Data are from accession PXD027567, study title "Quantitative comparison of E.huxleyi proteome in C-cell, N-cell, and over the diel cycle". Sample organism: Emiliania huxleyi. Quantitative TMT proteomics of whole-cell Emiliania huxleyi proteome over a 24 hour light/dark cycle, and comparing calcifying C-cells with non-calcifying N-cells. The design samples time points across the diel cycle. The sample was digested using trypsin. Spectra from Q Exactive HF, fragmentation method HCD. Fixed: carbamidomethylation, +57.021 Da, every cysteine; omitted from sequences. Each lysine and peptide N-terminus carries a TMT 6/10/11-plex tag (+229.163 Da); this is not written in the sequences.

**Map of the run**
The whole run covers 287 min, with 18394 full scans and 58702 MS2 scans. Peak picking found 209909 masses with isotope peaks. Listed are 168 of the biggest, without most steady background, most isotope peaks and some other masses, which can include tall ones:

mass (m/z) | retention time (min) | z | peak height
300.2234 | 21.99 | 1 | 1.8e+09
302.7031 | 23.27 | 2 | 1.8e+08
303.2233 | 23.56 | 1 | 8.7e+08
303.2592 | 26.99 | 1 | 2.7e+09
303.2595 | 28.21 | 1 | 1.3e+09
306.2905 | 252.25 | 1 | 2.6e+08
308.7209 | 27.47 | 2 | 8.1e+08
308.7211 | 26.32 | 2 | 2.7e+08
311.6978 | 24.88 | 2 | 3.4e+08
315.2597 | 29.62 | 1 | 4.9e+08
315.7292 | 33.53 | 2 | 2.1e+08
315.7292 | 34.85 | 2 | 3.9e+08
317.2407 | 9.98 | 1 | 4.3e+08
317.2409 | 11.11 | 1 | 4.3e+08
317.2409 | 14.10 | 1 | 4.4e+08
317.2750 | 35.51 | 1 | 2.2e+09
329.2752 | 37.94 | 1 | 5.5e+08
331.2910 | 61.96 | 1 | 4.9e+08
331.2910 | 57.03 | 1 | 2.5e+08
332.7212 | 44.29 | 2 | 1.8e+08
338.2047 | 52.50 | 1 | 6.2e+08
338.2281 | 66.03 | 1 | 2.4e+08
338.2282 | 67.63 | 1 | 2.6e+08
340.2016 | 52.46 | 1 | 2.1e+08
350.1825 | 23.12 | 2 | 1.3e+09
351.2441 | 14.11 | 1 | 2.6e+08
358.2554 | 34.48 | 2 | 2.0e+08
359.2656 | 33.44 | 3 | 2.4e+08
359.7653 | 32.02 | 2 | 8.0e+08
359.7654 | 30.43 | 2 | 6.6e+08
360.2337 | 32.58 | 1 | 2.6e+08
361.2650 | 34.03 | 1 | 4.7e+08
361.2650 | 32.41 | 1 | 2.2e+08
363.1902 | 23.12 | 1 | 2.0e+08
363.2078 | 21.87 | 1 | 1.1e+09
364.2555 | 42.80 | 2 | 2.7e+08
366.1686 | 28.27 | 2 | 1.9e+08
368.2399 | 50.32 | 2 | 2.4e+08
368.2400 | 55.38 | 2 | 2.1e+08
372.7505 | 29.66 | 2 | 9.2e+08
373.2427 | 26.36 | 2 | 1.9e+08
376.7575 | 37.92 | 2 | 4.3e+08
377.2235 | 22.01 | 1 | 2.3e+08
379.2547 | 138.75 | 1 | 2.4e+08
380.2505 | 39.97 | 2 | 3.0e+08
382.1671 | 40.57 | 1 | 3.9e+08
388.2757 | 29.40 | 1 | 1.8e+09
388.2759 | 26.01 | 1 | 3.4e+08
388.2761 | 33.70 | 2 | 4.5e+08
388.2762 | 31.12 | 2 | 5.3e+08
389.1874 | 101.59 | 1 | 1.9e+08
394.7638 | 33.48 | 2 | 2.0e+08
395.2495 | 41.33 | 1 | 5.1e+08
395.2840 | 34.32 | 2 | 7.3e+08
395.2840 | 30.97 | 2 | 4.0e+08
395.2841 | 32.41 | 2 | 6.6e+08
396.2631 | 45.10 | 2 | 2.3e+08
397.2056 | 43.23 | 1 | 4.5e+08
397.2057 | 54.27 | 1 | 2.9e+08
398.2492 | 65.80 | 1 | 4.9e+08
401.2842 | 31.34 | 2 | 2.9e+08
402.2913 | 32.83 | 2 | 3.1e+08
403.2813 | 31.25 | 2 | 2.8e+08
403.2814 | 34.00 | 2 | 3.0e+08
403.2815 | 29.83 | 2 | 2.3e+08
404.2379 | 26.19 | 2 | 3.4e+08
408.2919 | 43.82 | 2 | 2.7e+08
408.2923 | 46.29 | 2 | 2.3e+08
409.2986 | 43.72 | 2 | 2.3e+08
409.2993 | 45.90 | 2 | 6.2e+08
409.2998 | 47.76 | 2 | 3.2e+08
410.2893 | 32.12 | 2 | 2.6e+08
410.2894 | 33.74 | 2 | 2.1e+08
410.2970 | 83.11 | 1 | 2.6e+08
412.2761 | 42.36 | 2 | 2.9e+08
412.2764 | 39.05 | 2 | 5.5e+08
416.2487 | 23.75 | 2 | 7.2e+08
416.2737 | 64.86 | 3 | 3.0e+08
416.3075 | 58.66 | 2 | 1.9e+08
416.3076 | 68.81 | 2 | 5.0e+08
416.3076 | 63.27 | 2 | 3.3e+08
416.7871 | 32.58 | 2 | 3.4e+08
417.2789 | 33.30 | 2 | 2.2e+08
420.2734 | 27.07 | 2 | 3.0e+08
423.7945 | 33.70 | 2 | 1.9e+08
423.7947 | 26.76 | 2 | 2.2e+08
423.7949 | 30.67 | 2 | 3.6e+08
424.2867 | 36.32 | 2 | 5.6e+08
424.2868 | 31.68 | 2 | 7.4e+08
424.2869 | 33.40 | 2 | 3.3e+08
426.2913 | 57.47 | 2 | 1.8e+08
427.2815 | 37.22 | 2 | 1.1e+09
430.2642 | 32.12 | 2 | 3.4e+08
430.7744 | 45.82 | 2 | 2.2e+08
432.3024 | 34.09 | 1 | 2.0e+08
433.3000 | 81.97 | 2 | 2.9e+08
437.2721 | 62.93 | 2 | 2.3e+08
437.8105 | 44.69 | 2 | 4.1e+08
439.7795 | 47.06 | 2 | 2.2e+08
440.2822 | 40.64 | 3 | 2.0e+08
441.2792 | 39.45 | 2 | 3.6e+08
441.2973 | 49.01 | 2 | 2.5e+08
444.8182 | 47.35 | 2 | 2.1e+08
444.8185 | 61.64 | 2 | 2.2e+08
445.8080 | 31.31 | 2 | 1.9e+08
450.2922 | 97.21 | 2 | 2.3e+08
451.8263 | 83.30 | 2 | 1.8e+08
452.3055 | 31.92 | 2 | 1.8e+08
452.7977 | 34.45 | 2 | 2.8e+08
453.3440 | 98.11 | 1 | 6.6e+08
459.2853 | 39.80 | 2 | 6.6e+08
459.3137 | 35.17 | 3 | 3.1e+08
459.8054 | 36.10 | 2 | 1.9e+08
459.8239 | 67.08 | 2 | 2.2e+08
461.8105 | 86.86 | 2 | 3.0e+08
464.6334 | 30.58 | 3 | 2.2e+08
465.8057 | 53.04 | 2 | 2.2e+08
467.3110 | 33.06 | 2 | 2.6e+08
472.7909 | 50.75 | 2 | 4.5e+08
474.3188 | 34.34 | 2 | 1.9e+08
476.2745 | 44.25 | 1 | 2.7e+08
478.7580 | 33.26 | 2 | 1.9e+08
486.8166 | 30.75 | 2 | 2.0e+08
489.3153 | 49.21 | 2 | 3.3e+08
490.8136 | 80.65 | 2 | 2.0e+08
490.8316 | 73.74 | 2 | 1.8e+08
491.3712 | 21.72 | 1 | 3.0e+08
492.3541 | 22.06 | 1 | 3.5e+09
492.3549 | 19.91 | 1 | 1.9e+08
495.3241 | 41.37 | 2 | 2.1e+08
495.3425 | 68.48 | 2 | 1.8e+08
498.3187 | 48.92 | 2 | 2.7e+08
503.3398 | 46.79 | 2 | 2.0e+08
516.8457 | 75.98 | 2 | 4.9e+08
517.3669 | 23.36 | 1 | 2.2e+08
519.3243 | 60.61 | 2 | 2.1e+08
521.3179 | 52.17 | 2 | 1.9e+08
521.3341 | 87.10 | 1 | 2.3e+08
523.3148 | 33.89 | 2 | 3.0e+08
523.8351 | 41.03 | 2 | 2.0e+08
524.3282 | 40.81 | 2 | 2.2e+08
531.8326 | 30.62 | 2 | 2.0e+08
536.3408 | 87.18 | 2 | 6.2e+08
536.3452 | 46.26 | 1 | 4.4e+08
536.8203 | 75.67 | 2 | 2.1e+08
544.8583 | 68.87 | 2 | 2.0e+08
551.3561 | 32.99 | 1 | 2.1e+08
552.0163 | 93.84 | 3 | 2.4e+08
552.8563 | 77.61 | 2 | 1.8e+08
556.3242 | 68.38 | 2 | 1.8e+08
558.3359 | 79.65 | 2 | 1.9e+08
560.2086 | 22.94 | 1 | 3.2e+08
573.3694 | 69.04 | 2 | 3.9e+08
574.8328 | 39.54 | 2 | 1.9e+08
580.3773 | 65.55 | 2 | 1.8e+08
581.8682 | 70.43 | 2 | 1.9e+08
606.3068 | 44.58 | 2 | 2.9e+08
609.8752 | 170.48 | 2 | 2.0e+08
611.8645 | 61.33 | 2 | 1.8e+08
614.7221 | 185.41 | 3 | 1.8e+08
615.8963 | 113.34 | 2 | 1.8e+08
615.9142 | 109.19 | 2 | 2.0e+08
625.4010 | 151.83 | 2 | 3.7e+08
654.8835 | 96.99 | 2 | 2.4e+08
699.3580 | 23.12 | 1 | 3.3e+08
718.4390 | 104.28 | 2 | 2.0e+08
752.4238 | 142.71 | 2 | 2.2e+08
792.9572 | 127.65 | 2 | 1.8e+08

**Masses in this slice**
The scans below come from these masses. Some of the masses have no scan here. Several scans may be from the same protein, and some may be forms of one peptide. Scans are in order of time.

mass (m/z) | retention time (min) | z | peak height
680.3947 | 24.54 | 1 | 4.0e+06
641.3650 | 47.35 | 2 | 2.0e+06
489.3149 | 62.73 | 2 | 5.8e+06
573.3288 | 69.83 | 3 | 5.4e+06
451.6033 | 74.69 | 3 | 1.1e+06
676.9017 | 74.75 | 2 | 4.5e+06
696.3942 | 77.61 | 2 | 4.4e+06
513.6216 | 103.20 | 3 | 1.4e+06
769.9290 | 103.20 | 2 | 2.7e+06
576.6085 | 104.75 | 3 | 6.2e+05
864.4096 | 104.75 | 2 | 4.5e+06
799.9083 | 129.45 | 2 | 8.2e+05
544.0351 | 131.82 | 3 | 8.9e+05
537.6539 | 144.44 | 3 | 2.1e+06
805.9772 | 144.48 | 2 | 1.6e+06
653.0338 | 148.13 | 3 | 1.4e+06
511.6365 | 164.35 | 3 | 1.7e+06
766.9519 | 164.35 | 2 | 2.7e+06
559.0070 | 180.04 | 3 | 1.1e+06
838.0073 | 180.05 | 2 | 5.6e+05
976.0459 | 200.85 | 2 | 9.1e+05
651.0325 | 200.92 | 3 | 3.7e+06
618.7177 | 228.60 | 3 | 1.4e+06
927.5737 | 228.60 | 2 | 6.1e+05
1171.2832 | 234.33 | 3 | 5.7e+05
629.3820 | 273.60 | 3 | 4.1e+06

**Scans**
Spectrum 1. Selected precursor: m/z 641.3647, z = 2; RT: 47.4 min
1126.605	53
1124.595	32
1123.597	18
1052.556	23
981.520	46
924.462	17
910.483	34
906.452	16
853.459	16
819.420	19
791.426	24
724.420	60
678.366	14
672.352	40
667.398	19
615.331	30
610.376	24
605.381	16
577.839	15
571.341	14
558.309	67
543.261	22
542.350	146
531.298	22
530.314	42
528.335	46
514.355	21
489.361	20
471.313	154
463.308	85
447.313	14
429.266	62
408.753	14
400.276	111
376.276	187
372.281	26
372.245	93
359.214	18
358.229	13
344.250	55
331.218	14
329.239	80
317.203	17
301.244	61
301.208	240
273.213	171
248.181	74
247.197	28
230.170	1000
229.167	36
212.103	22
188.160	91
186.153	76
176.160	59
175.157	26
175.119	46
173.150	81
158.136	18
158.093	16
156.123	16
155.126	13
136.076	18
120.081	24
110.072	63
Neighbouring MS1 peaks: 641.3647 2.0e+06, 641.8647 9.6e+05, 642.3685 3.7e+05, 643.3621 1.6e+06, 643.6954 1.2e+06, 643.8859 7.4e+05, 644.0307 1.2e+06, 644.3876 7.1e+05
Assigned peaks: y1 376.276, y2 463.308, y3 610.376, y4 667.398, y5 724.420, y6 853.459, y7 910.483, y8 981.520, b1 301.208, b2 372.245, b3 429.266, b4 558.309, b5 615.331, b6 672.352, b7 819.420, b8 906.452, a1 273.213, a2 344.250, a4 530.314, a7 791.426, imm. F 120.081, intact tag 230.170
Leading candidate: AAGEGGFSK, probability 99%

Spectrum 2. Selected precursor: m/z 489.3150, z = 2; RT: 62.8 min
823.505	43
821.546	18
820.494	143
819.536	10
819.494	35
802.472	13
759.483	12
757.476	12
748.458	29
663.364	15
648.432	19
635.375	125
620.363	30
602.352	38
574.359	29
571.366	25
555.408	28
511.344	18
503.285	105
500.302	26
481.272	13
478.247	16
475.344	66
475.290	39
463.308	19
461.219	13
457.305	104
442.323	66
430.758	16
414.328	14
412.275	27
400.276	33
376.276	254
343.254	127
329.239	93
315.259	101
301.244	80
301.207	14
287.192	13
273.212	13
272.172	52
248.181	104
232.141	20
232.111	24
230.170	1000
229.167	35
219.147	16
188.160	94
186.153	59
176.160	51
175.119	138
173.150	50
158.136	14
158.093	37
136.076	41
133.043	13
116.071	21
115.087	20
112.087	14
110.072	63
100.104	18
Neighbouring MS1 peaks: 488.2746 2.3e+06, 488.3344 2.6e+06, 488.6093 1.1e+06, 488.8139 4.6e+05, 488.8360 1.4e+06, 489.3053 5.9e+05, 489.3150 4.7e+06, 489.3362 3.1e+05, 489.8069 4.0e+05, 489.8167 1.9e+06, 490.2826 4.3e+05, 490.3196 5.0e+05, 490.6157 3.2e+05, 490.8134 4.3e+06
Assigned peaks: no ion series assigned
Leading candidate: unassigned

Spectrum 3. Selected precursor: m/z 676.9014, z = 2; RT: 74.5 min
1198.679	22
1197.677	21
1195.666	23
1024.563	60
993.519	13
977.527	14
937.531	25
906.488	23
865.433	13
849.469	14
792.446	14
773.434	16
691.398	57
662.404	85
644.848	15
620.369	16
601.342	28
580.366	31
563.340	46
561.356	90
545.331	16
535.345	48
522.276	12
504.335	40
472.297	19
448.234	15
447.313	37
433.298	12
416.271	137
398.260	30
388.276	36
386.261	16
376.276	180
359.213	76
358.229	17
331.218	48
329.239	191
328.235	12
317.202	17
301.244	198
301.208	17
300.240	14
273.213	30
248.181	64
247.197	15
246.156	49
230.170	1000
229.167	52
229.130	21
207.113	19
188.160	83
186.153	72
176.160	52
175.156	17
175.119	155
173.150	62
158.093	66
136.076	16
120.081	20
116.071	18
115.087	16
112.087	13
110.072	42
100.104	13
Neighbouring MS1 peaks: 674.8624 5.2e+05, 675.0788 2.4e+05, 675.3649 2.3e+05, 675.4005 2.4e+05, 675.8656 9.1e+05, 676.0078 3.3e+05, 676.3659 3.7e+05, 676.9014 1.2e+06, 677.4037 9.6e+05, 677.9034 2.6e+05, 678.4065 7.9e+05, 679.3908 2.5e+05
Assigned peaks: y1 376.276, y2 447.313, y3 504.335, y4 561.356, y5 662.404, y7 937.531, y8 1024.563, b1 329.239, b2 416.271, b3 563.340, b4 691.398, b5 792.446, b6 849.469, b7 906.488, b8 977.527, y6-17 773.434, b2-18 398.260, b3-18 545.331, a1 301.244, a2 388.276, a3 535.345, imm. F 120.081, intact tag 230.170
Leading candidate: VSFQTGGAK, probability 99%

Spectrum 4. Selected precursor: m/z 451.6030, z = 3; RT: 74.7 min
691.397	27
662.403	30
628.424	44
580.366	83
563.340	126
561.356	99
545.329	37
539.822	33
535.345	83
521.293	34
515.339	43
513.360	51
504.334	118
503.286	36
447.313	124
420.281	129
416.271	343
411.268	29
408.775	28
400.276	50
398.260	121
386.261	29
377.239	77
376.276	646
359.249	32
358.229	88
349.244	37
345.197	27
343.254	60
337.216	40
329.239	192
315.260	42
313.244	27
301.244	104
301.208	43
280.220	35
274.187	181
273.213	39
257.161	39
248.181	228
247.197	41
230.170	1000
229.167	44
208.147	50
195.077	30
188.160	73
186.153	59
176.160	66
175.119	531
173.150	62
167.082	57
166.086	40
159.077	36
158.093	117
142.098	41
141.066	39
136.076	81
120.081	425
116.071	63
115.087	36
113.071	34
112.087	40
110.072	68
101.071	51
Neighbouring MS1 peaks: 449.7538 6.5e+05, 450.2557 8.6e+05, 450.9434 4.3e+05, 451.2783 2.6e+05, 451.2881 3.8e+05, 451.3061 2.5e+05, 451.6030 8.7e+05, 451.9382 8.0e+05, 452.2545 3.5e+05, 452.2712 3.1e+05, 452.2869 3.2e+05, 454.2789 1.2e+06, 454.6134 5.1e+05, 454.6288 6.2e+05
The same neutral mass as scan 3, at another charge and at about the same time. Recurring here: scan 3's b2, b3, b4, y1, y2, y3, y4 and y5.
Assigned peaks: y1 376.276, y2 447.313, y3 504.334, y4 561.356, y5 662.403, b1 329.239, b2 416.271, b3 563.340, b4 691.397, y1-17 359.249, b2-18 398.260, b3-18 545.329, a1 301.244, a3 535.345, imm. Q 101.071, imm. F 120.081, intact tag 230.170
Leading candidate: VSFQTGGAK, probability 99%

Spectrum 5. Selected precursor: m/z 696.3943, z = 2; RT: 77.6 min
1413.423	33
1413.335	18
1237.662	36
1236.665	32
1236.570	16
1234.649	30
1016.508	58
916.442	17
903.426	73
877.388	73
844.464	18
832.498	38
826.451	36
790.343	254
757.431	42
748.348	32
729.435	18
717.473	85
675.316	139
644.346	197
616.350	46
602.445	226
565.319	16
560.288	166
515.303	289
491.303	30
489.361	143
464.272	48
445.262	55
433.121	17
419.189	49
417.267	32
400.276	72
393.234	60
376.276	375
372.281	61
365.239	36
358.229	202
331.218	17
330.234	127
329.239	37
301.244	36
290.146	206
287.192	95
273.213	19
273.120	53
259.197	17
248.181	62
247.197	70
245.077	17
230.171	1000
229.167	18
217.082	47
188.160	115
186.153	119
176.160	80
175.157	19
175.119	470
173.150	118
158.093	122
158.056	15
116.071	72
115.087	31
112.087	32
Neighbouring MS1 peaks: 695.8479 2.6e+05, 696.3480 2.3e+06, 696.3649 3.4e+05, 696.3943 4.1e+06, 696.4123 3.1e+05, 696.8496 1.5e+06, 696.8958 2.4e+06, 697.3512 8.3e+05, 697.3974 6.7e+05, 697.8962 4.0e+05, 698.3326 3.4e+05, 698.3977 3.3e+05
Assigned peaks: y1 376.276, y2 489.361, y3 602.445, y4 717.473, y5 832.498, b1 358.229, b2 445.262, b3 560.288, b4 675.316, b5 790.343, b6 903.426, b7 1016.508, a1 330.234, a2 417.267, int SDDD 433.121, intact tag 230.171
Leading candidate: QSDDDILK, probability 99%

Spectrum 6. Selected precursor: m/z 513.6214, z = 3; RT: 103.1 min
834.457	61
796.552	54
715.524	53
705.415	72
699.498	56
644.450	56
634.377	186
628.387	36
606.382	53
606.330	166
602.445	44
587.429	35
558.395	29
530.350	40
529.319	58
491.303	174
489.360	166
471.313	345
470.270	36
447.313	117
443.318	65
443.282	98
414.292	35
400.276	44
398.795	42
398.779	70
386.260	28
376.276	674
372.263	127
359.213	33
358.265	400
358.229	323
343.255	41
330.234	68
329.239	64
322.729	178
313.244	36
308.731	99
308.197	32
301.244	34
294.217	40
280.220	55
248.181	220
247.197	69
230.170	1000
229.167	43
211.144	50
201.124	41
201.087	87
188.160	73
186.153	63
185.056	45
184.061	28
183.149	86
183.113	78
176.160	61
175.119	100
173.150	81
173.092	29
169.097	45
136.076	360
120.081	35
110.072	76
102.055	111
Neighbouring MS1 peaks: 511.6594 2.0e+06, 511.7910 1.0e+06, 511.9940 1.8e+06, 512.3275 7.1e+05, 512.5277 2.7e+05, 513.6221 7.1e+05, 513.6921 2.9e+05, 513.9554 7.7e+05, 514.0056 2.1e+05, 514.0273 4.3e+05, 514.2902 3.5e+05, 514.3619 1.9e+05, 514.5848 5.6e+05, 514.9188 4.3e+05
Assigned peaks: y1 376.276, y2 491.303, y3 606.330, b1 358.229, b2 471.313, b3 634.377, b4 705.415, b5 834.457, y1-18 358.265, a1 330.234, a2 443.318, a3 606.382, imm. E 102.055, imm. Y 136.076, intact tag 230.170
Leading candidate: QLYAEVDDK, probability 99%

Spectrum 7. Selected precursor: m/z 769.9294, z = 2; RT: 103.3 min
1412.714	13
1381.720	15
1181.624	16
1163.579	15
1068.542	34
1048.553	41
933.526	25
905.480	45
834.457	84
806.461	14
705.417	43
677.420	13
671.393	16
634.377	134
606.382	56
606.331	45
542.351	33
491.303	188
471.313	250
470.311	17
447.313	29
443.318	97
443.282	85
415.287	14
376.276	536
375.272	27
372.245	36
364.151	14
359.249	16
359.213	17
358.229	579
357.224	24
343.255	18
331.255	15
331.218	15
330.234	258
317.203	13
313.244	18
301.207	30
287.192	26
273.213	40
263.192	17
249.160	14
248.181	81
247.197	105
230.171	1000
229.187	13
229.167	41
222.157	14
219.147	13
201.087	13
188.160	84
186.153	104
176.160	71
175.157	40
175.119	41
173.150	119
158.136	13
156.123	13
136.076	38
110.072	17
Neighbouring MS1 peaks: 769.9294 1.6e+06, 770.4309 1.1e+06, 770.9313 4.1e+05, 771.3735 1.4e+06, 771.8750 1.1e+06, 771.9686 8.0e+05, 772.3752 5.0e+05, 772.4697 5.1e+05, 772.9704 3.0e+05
Same neutral mass as scan 6, at another charge and at about the same time. Recurring here: that scan's b1, b2, b3, b4, b5, y1, y2 and y3.
Assigned peaks: y1 376.276, y2 491.303, y3 606.331, y6 905.480, y7 1068.542, y8 1181.624, b1 358.229, b2 471.313, b3 634.377, b4 705.417, b5 834.457, b6 933.526, b7 1048.553, b8 1163.579, y1-17 359.249, a1 330.234, a2 443.318, a3 606.382, a4 677.420, a5 806.461, int AE 201.087, int YAE 364.151, imm. Y 136.076, intact tag 230.171
Leading candidate: QLYAEVDDK, probability 99%

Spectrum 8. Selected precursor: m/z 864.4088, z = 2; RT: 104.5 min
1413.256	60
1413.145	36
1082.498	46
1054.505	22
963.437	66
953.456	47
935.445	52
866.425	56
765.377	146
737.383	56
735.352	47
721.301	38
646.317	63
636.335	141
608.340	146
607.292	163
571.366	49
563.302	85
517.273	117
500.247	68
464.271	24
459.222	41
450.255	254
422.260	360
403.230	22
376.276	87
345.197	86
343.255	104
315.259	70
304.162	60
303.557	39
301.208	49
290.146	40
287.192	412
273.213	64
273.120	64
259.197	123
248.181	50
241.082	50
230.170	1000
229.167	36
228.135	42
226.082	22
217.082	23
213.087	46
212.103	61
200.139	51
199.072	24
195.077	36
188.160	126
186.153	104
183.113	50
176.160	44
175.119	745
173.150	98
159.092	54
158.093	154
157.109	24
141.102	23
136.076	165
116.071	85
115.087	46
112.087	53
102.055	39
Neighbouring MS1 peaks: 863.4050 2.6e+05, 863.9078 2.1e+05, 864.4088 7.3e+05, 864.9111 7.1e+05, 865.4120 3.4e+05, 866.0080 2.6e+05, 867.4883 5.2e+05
Assigned peaks: y1 175.119, y2 290.146, y3 403.230, y4 517.273, y5 646.317, y8 963.437, b1 287.192, b2 450.255, b3 636.335, b4 765.377, b5 866.425, b6 953.456, b7 1082.498, y1-18 157.109, y1-17 158.093, y2-17 273.120, y4-17 500.247, b6-18 935.445, a1 259.197, a2 422.260, a3 608.340, a4 737.383, a7 1054.505, int SE-18 199.072, int NL-28 200.139, int SE 217.082, int NL 228.135, imm. E 102.055, imm. R-17 112.087, imm. Y 136.076, imm. W 159.092, intact tag 230.170
Leading candidate: GYWETSEENLDR, probability 99%

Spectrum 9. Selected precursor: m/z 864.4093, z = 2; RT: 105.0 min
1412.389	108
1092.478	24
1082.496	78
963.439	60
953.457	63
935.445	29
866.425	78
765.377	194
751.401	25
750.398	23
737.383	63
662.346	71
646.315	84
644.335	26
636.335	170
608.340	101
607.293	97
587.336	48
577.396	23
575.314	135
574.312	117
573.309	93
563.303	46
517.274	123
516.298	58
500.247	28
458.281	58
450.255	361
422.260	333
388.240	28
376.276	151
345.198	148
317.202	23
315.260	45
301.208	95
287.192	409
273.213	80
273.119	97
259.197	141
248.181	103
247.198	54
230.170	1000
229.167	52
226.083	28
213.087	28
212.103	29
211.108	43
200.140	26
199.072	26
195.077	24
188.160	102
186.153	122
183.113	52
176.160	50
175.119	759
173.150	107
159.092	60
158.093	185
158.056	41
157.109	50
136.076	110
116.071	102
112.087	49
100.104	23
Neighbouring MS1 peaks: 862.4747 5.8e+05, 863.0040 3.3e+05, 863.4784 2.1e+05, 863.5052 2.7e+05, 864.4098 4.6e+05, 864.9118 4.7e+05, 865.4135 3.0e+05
The same precursor as scan 8. The peaks in common include that scan's b4, b5, b6, b7, y1, y4, y5 and y8.
Assigned peaks: y1 175.119, y4 517.274, y5 646.315, y8 963.439, y9 1092.478, b1 287.192, b2 450.255, b3 636.335, b4 765.377, b5 866.425, b6 953.457, b7 1082.496, y1-18 157.109, y1-17 158.093, y2-17 273.119, y4-17 500.247, b6-18 935.445, a1 259.197, a2 422.260, a3 608.340, a4 737.383, imm. R-17 112.087, imm. Y 136.076, imm. W 159.092, intact tag 230.170
Leading candidate: GYWETSEENLDR, probability 99%

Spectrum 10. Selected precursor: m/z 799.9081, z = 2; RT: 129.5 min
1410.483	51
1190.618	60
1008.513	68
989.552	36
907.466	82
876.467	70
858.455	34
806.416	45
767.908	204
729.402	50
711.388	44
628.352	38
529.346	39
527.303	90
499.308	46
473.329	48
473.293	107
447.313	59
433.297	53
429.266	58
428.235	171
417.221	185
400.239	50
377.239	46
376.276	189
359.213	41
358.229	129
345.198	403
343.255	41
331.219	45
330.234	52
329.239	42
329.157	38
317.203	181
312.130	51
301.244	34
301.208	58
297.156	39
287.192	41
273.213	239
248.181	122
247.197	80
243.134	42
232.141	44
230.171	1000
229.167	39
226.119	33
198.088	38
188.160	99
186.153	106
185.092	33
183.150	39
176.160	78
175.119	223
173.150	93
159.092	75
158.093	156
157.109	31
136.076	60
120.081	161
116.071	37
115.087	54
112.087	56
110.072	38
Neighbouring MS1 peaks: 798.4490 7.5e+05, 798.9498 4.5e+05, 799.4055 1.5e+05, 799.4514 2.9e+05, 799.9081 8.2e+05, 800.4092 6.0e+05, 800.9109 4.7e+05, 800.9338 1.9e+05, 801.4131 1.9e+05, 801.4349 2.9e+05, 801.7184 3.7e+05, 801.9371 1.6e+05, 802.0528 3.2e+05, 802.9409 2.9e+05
Assigned peaks: y1 175.119, y2 232.141, y4 417.221, y7 806.416, y8 907.466, y9 1008.513, b1 345.198, y1-18 157.109, y1-17 158.093, y3-17 329.157, y11-64 1190.618, b2-64 428.235, b3-64 527.303, b4-64 628.352, b5-64 729.402, b6-64 876.467, b7-64 989.552, a1 317.203, precursor-64(2+) 767.908, imm. R-17 112.087, imm. F 120.081, intact tag 230.171
Leading candidate: DM[Oxidation]VTTFLEANGR, probability 99%

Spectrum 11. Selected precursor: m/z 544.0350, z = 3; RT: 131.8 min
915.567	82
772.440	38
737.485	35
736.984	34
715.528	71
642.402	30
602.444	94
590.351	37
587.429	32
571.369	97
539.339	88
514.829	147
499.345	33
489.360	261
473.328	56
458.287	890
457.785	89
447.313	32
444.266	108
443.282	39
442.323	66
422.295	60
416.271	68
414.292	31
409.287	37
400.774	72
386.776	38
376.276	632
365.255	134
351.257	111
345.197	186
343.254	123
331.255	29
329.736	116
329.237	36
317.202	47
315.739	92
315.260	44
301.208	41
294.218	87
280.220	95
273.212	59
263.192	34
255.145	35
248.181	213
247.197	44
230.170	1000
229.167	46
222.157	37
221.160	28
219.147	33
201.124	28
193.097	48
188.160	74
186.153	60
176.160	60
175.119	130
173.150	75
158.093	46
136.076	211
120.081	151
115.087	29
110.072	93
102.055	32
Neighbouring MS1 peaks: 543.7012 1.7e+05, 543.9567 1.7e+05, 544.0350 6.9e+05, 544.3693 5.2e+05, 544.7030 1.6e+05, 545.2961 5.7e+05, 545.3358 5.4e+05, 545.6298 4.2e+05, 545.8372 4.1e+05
Assigned peaks: y1 376.276, y2 489.360, y3 602.444, y4 715.528, b1 587.429, b1(2+) 294.218, b2(2+) 329.736, b3(2+) 365.255, b4(2+) 400.774, b5 915.567, b5(2+) 458.287, b6(2+) 514.829, b7(2+) 571.369, intact tag 230.170
Leading candidate: KAAADLLLK, probability 99%

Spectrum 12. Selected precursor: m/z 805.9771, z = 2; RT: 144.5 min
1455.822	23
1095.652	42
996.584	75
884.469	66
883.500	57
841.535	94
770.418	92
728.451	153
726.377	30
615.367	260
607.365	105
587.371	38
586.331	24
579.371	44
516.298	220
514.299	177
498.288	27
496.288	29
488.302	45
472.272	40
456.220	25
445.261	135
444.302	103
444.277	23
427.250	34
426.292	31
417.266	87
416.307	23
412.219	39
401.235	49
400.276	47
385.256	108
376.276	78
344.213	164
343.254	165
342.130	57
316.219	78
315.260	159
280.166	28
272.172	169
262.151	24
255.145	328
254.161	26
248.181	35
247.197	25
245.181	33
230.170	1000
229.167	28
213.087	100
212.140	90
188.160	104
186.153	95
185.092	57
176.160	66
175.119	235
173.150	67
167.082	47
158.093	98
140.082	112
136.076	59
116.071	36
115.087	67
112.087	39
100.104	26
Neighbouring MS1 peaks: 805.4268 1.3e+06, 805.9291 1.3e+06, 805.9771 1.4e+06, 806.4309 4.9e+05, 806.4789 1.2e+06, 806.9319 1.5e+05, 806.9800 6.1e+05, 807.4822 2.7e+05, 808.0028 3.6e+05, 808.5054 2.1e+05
Assigned peaks: y1 175.119, y2 272.172, y5 586.331, y7 770.418, y8 883.500, y9 996.584, y10 1095.652, b1 344.213, b2 445.261, b3 516.298, b4 615.367, b5 728.451, b6 841.535, y1-17 158.093, y2-18 254.161, y2-17 255.145, y4-17 456.220, b2-18 427.250, b3-18 498.288, a1 316.219, a2 417.266, a3 488.302, a4 587.371, int PS-18 167.082, int PS 185.092, int PSLN 412.219, imm. R-17 112.087, intact tag 230.170
Leading candidate: NTAVILPSLNSPR, probability 99%
Likely also present: LTYYNPDELPR, 2+, precursor 805.43. Ions: y3 385.256, b2 444.302, y4 514.299, b3 607.365, y6 726.377, b5 884.469

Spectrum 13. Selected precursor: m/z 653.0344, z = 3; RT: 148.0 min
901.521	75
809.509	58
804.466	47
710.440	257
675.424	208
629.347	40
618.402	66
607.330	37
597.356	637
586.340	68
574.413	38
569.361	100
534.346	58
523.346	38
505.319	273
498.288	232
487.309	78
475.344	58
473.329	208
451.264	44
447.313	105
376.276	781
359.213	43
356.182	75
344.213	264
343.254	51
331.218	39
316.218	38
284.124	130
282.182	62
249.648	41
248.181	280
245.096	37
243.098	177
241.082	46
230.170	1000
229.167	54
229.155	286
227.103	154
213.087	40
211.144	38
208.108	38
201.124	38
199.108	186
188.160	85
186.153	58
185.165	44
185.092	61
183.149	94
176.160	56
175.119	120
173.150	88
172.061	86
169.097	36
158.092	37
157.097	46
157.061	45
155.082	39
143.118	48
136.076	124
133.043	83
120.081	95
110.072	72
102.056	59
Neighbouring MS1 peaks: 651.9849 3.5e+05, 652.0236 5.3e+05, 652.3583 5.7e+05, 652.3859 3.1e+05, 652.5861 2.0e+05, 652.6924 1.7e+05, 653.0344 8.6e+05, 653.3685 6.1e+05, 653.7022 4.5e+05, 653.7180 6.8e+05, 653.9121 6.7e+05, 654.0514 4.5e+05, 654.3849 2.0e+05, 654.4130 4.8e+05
Assigned peaks: y1 376.276, y2 505.319, y3 618.402, y4 675.424, y5 804.466, y6 901.521, y6(2+) 451.264, b1 344.213, b3 498.288, b4 597.356, b5 710.440, b6 809.509, y2-18 487.309, a1 316.218, a4 569.361, int PEG 284.124, imm. E 102.056, imm. C(cam) 133.043, intact tag 230.170
Leading candidate: NPGVLVCSPEGLEK, probability 99%

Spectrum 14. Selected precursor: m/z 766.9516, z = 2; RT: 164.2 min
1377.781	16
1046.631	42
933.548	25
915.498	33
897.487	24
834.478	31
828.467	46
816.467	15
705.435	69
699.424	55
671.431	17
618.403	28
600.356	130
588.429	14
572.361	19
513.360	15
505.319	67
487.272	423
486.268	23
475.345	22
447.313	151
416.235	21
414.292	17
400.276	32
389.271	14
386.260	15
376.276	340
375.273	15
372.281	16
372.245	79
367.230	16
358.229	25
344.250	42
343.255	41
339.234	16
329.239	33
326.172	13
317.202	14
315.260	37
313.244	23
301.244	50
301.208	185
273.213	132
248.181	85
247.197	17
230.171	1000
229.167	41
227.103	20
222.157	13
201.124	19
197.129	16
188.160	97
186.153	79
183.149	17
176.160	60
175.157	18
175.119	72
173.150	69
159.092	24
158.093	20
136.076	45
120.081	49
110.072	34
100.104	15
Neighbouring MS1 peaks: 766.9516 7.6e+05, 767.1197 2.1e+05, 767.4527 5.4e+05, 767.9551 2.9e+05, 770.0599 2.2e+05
Assigned peaks: y1 376.276, y2 505.319, y3 618.403, y4 705.435, y5 834.478, y6 933.548, y7 1046.631, b1 301.208, b2 372.245, b3 487.272, b4 600.356, b5 699.424, b6 828.467, b7 915.498, y5-18 816.467, b7-18 897.487, a1 273.213, a2 344.250, a4 572.361, a5 671.431, int SL 201.124, intact tag 230.171
Leading candidate: AADLVESLEK, probability 99%

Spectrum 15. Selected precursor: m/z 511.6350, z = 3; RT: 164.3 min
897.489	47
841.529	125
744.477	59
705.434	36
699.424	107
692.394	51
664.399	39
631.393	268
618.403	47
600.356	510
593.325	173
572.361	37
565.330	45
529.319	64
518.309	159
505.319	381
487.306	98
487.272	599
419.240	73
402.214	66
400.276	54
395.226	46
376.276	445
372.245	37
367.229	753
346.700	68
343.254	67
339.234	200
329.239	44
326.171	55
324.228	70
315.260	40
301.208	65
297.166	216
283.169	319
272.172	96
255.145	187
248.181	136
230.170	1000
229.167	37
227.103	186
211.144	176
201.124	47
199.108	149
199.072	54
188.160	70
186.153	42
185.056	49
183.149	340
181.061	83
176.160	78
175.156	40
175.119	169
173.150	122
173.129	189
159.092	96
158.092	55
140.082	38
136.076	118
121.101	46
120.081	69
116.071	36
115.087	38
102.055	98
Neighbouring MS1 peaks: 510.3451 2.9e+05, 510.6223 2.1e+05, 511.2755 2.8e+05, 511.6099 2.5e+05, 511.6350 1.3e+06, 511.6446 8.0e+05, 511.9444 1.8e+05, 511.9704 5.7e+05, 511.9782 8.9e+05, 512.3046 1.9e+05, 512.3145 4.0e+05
The same neutral mass as scan 14, at another charge and at about the same time. The peaks in common include that scan's b2, b3, b4, b5, y1, y2, y3 and y4.
Assigned peaks: y1 376.276, y2 505.319, y3 618.403, y4 705.434, b1 301.208, b2 372.245, b3 487.272, b4 600.356, b5 699.424, y2-18 487.306, b7-18 897.489, a4 572.361, imm. E 102.055, intact tag 230.170
Leading candidate: AADLVESLEK, probability 99%
Likely also present: HPEVPLLVFPR, 3+, precursor 511.65. Ions: y1 175.119, y2 272.172, y3 419.240, y4 518.309, b3 593.325, y5 631.393, b4 692.394, y6 744.477, y7 841.529

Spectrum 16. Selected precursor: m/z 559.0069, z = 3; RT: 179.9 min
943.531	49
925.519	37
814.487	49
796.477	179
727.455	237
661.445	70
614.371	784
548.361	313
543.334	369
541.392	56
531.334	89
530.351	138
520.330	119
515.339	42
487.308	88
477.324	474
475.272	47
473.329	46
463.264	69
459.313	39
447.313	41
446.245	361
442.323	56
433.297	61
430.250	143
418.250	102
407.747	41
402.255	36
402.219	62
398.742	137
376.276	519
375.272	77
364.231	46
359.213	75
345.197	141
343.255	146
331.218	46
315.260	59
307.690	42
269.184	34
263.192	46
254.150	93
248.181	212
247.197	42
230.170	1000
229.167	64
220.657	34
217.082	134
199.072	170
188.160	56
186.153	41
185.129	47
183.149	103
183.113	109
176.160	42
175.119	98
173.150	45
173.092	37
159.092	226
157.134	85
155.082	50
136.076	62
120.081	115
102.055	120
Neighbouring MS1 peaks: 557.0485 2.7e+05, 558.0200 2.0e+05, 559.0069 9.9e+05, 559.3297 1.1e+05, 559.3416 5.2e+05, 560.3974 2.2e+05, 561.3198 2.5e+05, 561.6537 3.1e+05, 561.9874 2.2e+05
Assigned peaks: y1 376.276, y2 477.324, y3 548.361, y4 661.445, b1 359.213, b2 430.250, b3 543.334, b4 614.371, b5 727.455, b6 814.487, b7 943.531, y2-18 459.313, y3-18 530.351, y3-17 531.334, b6-18 796.477, b7-18 925.519, a1 331.218, a2 402.255, a3 515.339, int AT-18 155.082, int AL-28 157.134, int AT 173.092, int AL 185.129, int SE-18 199.072, int SE 217.082, imm. E 102.055, intact tag 230.170
Leading candidate: EALALSEALATK, probability 99%

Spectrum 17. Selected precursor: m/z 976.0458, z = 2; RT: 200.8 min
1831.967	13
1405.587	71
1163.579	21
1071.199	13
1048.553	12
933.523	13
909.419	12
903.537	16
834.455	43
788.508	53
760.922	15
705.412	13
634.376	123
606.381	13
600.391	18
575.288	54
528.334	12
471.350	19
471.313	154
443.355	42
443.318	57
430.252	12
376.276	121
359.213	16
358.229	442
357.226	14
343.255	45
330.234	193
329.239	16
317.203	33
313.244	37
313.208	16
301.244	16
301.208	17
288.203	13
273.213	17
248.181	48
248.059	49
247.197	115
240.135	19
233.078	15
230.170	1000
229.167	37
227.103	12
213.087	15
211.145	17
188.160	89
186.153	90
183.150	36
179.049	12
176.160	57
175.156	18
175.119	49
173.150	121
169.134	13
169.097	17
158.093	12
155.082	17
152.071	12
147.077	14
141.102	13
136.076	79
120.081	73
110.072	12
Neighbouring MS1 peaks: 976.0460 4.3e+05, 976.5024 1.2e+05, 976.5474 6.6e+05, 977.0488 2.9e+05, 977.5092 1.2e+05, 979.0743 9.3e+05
Against scan 7, this peptide measures about 412.23 Da heavier. Shared peaks include scan 7's b1, b2, b3, b4, b5, b6, b7 and b8. Shifted by that mass: scan 7's y1 to 788.508 (y5 here), y2 to 903.537 (y6 here).
Assigned peaks: y5 788.508, y6 903.537, b1 358.229, b2 471.313, b3 634.376, b4 705.412, b5 834.455, b6 933.523, b7 1048.553, b8 1163.579, b9(2+) 760.922, a1 330.234, a2 443.318, a3 606.381, int KIE 600.391, imm. Y 136.076, intact tag 230.170
Leading candidate: QLYAEVDDKIEGL, probability 99%

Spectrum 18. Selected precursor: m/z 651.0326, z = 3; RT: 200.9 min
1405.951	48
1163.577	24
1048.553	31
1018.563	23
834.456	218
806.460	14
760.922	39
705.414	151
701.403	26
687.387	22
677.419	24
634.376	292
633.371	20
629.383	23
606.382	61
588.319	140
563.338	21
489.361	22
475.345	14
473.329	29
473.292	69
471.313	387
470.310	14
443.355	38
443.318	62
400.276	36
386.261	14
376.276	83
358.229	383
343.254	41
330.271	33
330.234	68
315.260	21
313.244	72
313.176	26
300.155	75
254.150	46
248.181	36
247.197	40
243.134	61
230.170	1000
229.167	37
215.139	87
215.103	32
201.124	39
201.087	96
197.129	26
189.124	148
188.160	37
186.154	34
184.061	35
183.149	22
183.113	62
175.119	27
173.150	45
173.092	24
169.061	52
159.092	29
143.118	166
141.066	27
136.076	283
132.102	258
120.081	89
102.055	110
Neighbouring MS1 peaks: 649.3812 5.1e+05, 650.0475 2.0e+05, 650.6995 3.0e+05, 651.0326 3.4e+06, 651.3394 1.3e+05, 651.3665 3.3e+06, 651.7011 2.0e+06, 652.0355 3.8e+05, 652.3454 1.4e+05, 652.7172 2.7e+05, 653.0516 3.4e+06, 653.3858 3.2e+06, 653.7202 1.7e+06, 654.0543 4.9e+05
Same neutral mass as scan 17, in a different charge state and at about the same time. The peaks in common include scan 17's b1, b2, b3, b4, b5, b7, b8 and b9(2+).
Assigned peaks: y1 132.102, y2 189.124, y7 1018.563, b1 358.229, b2 471.313, b3 634.376, b4 705.414, b5 834.456, b7 1048.553, b8 1163.577, b9(2+) 760.922, y3-18 300.155, a1 330.234, a2 443.318, a3 606.382, a4 677.419, a5 806.460, int AE-28 173.092, int AE 201.087, int VD 215.103, int IE-28 215.139, int IE 243.134, int DK 473.292, int DDK 588.319, int VDDK 687.387, int DDKI 701.403, imm. E 102.055, imm. Y 136.076, intact tag 230.170
Leading candidate: QLYAEVDDKIEGL, probability 99%

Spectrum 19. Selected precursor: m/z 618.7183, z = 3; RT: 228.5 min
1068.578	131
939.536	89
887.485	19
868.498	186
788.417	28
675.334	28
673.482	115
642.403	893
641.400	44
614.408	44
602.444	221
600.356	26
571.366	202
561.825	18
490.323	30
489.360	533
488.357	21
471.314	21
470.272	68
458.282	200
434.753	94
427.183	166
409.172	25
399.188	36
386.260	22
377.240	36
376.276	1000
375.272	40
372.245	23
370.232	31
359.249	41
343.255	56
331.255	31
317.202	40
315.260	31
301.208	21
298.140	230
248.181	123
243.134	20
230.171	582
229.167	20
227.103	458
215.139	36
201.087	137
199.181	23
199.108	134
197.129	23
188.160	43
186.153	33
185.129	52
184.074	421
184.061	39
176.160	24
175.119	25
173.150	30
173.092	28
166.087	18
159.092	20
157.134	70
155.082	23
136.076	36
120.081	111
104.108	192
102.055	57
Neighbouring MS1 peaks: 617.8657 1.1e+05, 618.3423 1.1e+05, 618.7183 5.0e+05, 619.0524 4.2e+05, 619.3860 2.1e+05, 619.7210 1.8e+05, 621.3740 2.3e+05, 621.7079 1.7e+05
Assigned peaks: y1 376.276, y2 489.360, y3 602.444, y4 673.482, b1 343.255, b2 458.282, b3 571.366, b4 642.403, b6 868.498, b7 939.536, b8 1068.578, y1-17 359.249, a1 315.260, a4 614.408, int LA-28 157.134, int EA-28 173.092, int LA 185.129, int PE-28 199.108, int EA 201.087, int EL-28 215.139, int PE 227.103, int EL 243.134, int APE 298.140, int PEAE 427.183, imm. E 102.055, intact tag 230.171
Leading candidate: LDLAPEAELALLK, probability 99%

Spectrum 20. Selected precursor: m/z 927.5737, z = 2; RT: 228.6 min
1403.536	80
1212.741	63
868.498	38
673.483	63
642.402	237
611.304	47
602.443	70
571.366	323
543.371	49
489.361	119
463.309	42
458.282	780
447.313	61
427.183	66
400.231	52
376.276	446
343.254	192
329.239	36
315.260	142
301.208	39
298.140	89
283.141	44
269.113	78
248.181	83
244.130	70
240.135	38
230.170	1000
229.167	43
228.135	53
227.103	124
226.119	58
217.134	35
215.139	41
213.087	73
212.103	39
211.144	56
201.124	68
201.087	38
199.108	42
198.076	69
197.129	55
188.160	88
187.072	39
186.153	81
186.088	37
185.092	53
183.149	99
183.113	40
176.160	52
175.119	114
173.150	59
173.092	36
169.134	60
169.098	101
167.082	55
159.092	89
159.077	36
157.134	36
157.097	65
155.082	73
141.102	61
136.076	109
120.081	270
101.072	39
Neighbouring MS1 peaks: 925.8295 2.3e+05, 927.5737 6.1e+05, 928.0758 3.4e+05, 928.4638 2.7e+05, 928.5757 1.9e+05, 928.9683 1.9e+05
Same neutral mass as scan 19, in a different charge state and at about the same time. Recurring here: that scan's b2, b3, b4, b6, y1, y2, y3 and y4.
Assigned peaks: y1 376.276, y2 489.361, y3 602.443, y4 673.483, y9 1212.741, b1 343.254, b2 458.282, b3 571.366, b4 642.402, b6 868.498, a1 315.260, a3 543.371, int APE 298.140, int PEAE 427.183, int PEAELA 611.304, intact tag 230.170
Leading candidate: LDLAPEAELALLK, probability 99%

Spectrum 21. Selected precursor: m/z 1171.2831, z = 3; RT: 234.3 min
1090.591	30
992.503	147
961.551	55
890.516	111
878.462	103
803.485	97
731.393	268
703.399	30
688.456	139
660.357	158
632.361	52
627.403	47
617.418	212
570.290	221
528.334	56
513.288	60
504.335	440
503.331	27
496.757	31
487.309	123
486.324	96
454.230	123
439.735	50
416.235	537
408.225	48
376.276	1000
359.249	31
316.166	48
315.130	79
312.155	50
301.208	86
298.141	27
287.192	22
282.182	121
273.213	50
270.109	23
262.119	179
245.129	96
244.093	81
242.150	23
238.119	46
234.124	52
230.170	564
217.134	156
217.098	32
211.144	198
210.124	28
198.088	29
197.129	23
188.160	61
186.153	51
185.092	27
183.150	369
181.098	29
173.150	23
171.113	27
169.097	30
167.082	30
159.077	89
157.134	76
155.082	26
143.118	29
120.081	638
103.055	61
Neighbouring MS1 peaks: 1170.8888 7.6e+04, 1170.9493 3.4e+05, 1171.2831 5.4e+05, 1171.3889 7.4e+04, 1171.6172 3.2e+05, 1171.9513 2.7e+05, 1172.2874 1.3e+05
Assigned peaks: no ion series assigned
Leading candidate: no peptide assigned

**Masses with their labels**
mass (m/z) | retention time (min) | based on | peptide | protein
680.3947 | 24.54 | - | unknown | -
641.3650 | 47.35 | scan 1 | AAGEGGFSK | CobW C-terminal domain-containing protein (R1CKA0)
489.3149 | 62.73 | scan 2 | unknown | -
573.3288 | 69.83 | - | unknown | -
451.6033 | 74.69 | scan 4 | VSFQTGGAK | DHHA2 domain-containing protein (R1FA36)
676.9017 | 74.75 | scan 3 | VSFQTGGAK | DHHA2 domain-containing protein (R1FA36)
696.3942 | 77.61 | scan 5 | QSDDDILK | DHHA2 domain-containing protein (R1FA36)
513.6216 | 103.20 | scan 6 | QLYAEVDDK | magnesium chelatase (R1F8J6)
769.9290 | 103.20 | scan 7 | QLYAEVDDK | magnesium chelatase (R1F8J6)
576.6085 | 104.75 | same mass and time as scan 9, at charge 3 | GYWETSEENLDR | magnesium chelatase (R1F8J6)
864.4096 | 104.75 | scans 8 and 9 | GYWETSEENLDR | magnesium chelatase (R1F8J6)
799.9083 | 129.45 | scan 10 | DM[Oxidation]VTTFLEANGR | magnesium chelatase (R1F8J6)
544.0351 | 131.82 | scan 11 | KAAADLLLK | DHHA2 domain-containing protein (R1FA36)
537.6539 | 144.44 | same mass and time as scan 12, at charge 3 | NTAVILPSLNSPR | DHHA2 domain-containing protein (R1FA36)
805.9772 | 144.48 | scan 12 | NTAVILPSLNSPR | DHHA2 domain-containing protein (R1FA36)
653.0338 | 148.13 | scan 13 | NPGVLVCSPEGLEK | DHHA2 domain-containing protein (R1FA36)
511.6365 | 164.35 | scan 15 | AADLVESLEK | DHHA2 domain-containing protein (R1FA36)
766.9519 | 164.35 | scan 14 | AADLVESLEK | DHHA2 domain-containing protein (R1FA36)
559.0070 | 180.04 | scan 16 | EALALSEALATK | CobW C-terminal domain-containing protein (R1CKA0)
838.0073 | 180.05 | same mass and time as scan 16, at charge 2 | EALALSEALATK | CobW C-terminal domain-containing protein (R1CKA0)
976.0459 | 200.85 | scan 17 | QLYAEVDDKIEGL | magnesium chelatase (R1F8J6)
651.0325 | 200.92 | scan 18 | QLYAEVDDKIEGL | magnesium chelatase (R1F8J6)
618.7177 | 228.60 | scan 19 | LDLAPEAELALLK | CobW C-terminal domain-containing protein (R1CKA0)
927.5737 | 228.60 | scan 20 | LDLAPEAELALLK | CobW C-terminal domain-containing protein (R1CKA0)
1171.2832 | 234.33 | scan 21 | unknown | -
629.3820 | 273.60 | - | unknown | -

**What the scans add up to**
- Scans 1, 16, 19 and 20: 3 peptides of CobW C-terminal domain-containing protein (EHUX00137_LOCUS27049, R1CKA0). These scans cover residues 69-77, 211-223 and 390-401 of its 546 residues.
- Scans 3, 4, 5, 11, 12, 13, 14 and 15: 6 peptides of DHHA2 domain-containing protein (EMIHUDRAFT_467330, R1FA36). These scans cover residues 381-389, 421-433 and 449-489 of its 528 residues.
- Scans 6, 7, 8, 9, 10, 17 and 18: 4 peptides of magnesium chelatase (EMIHUDRAFT_309350, R1F8J6). These scans cover residues 1289-1312 and 1315-1327 of its 1327 residues.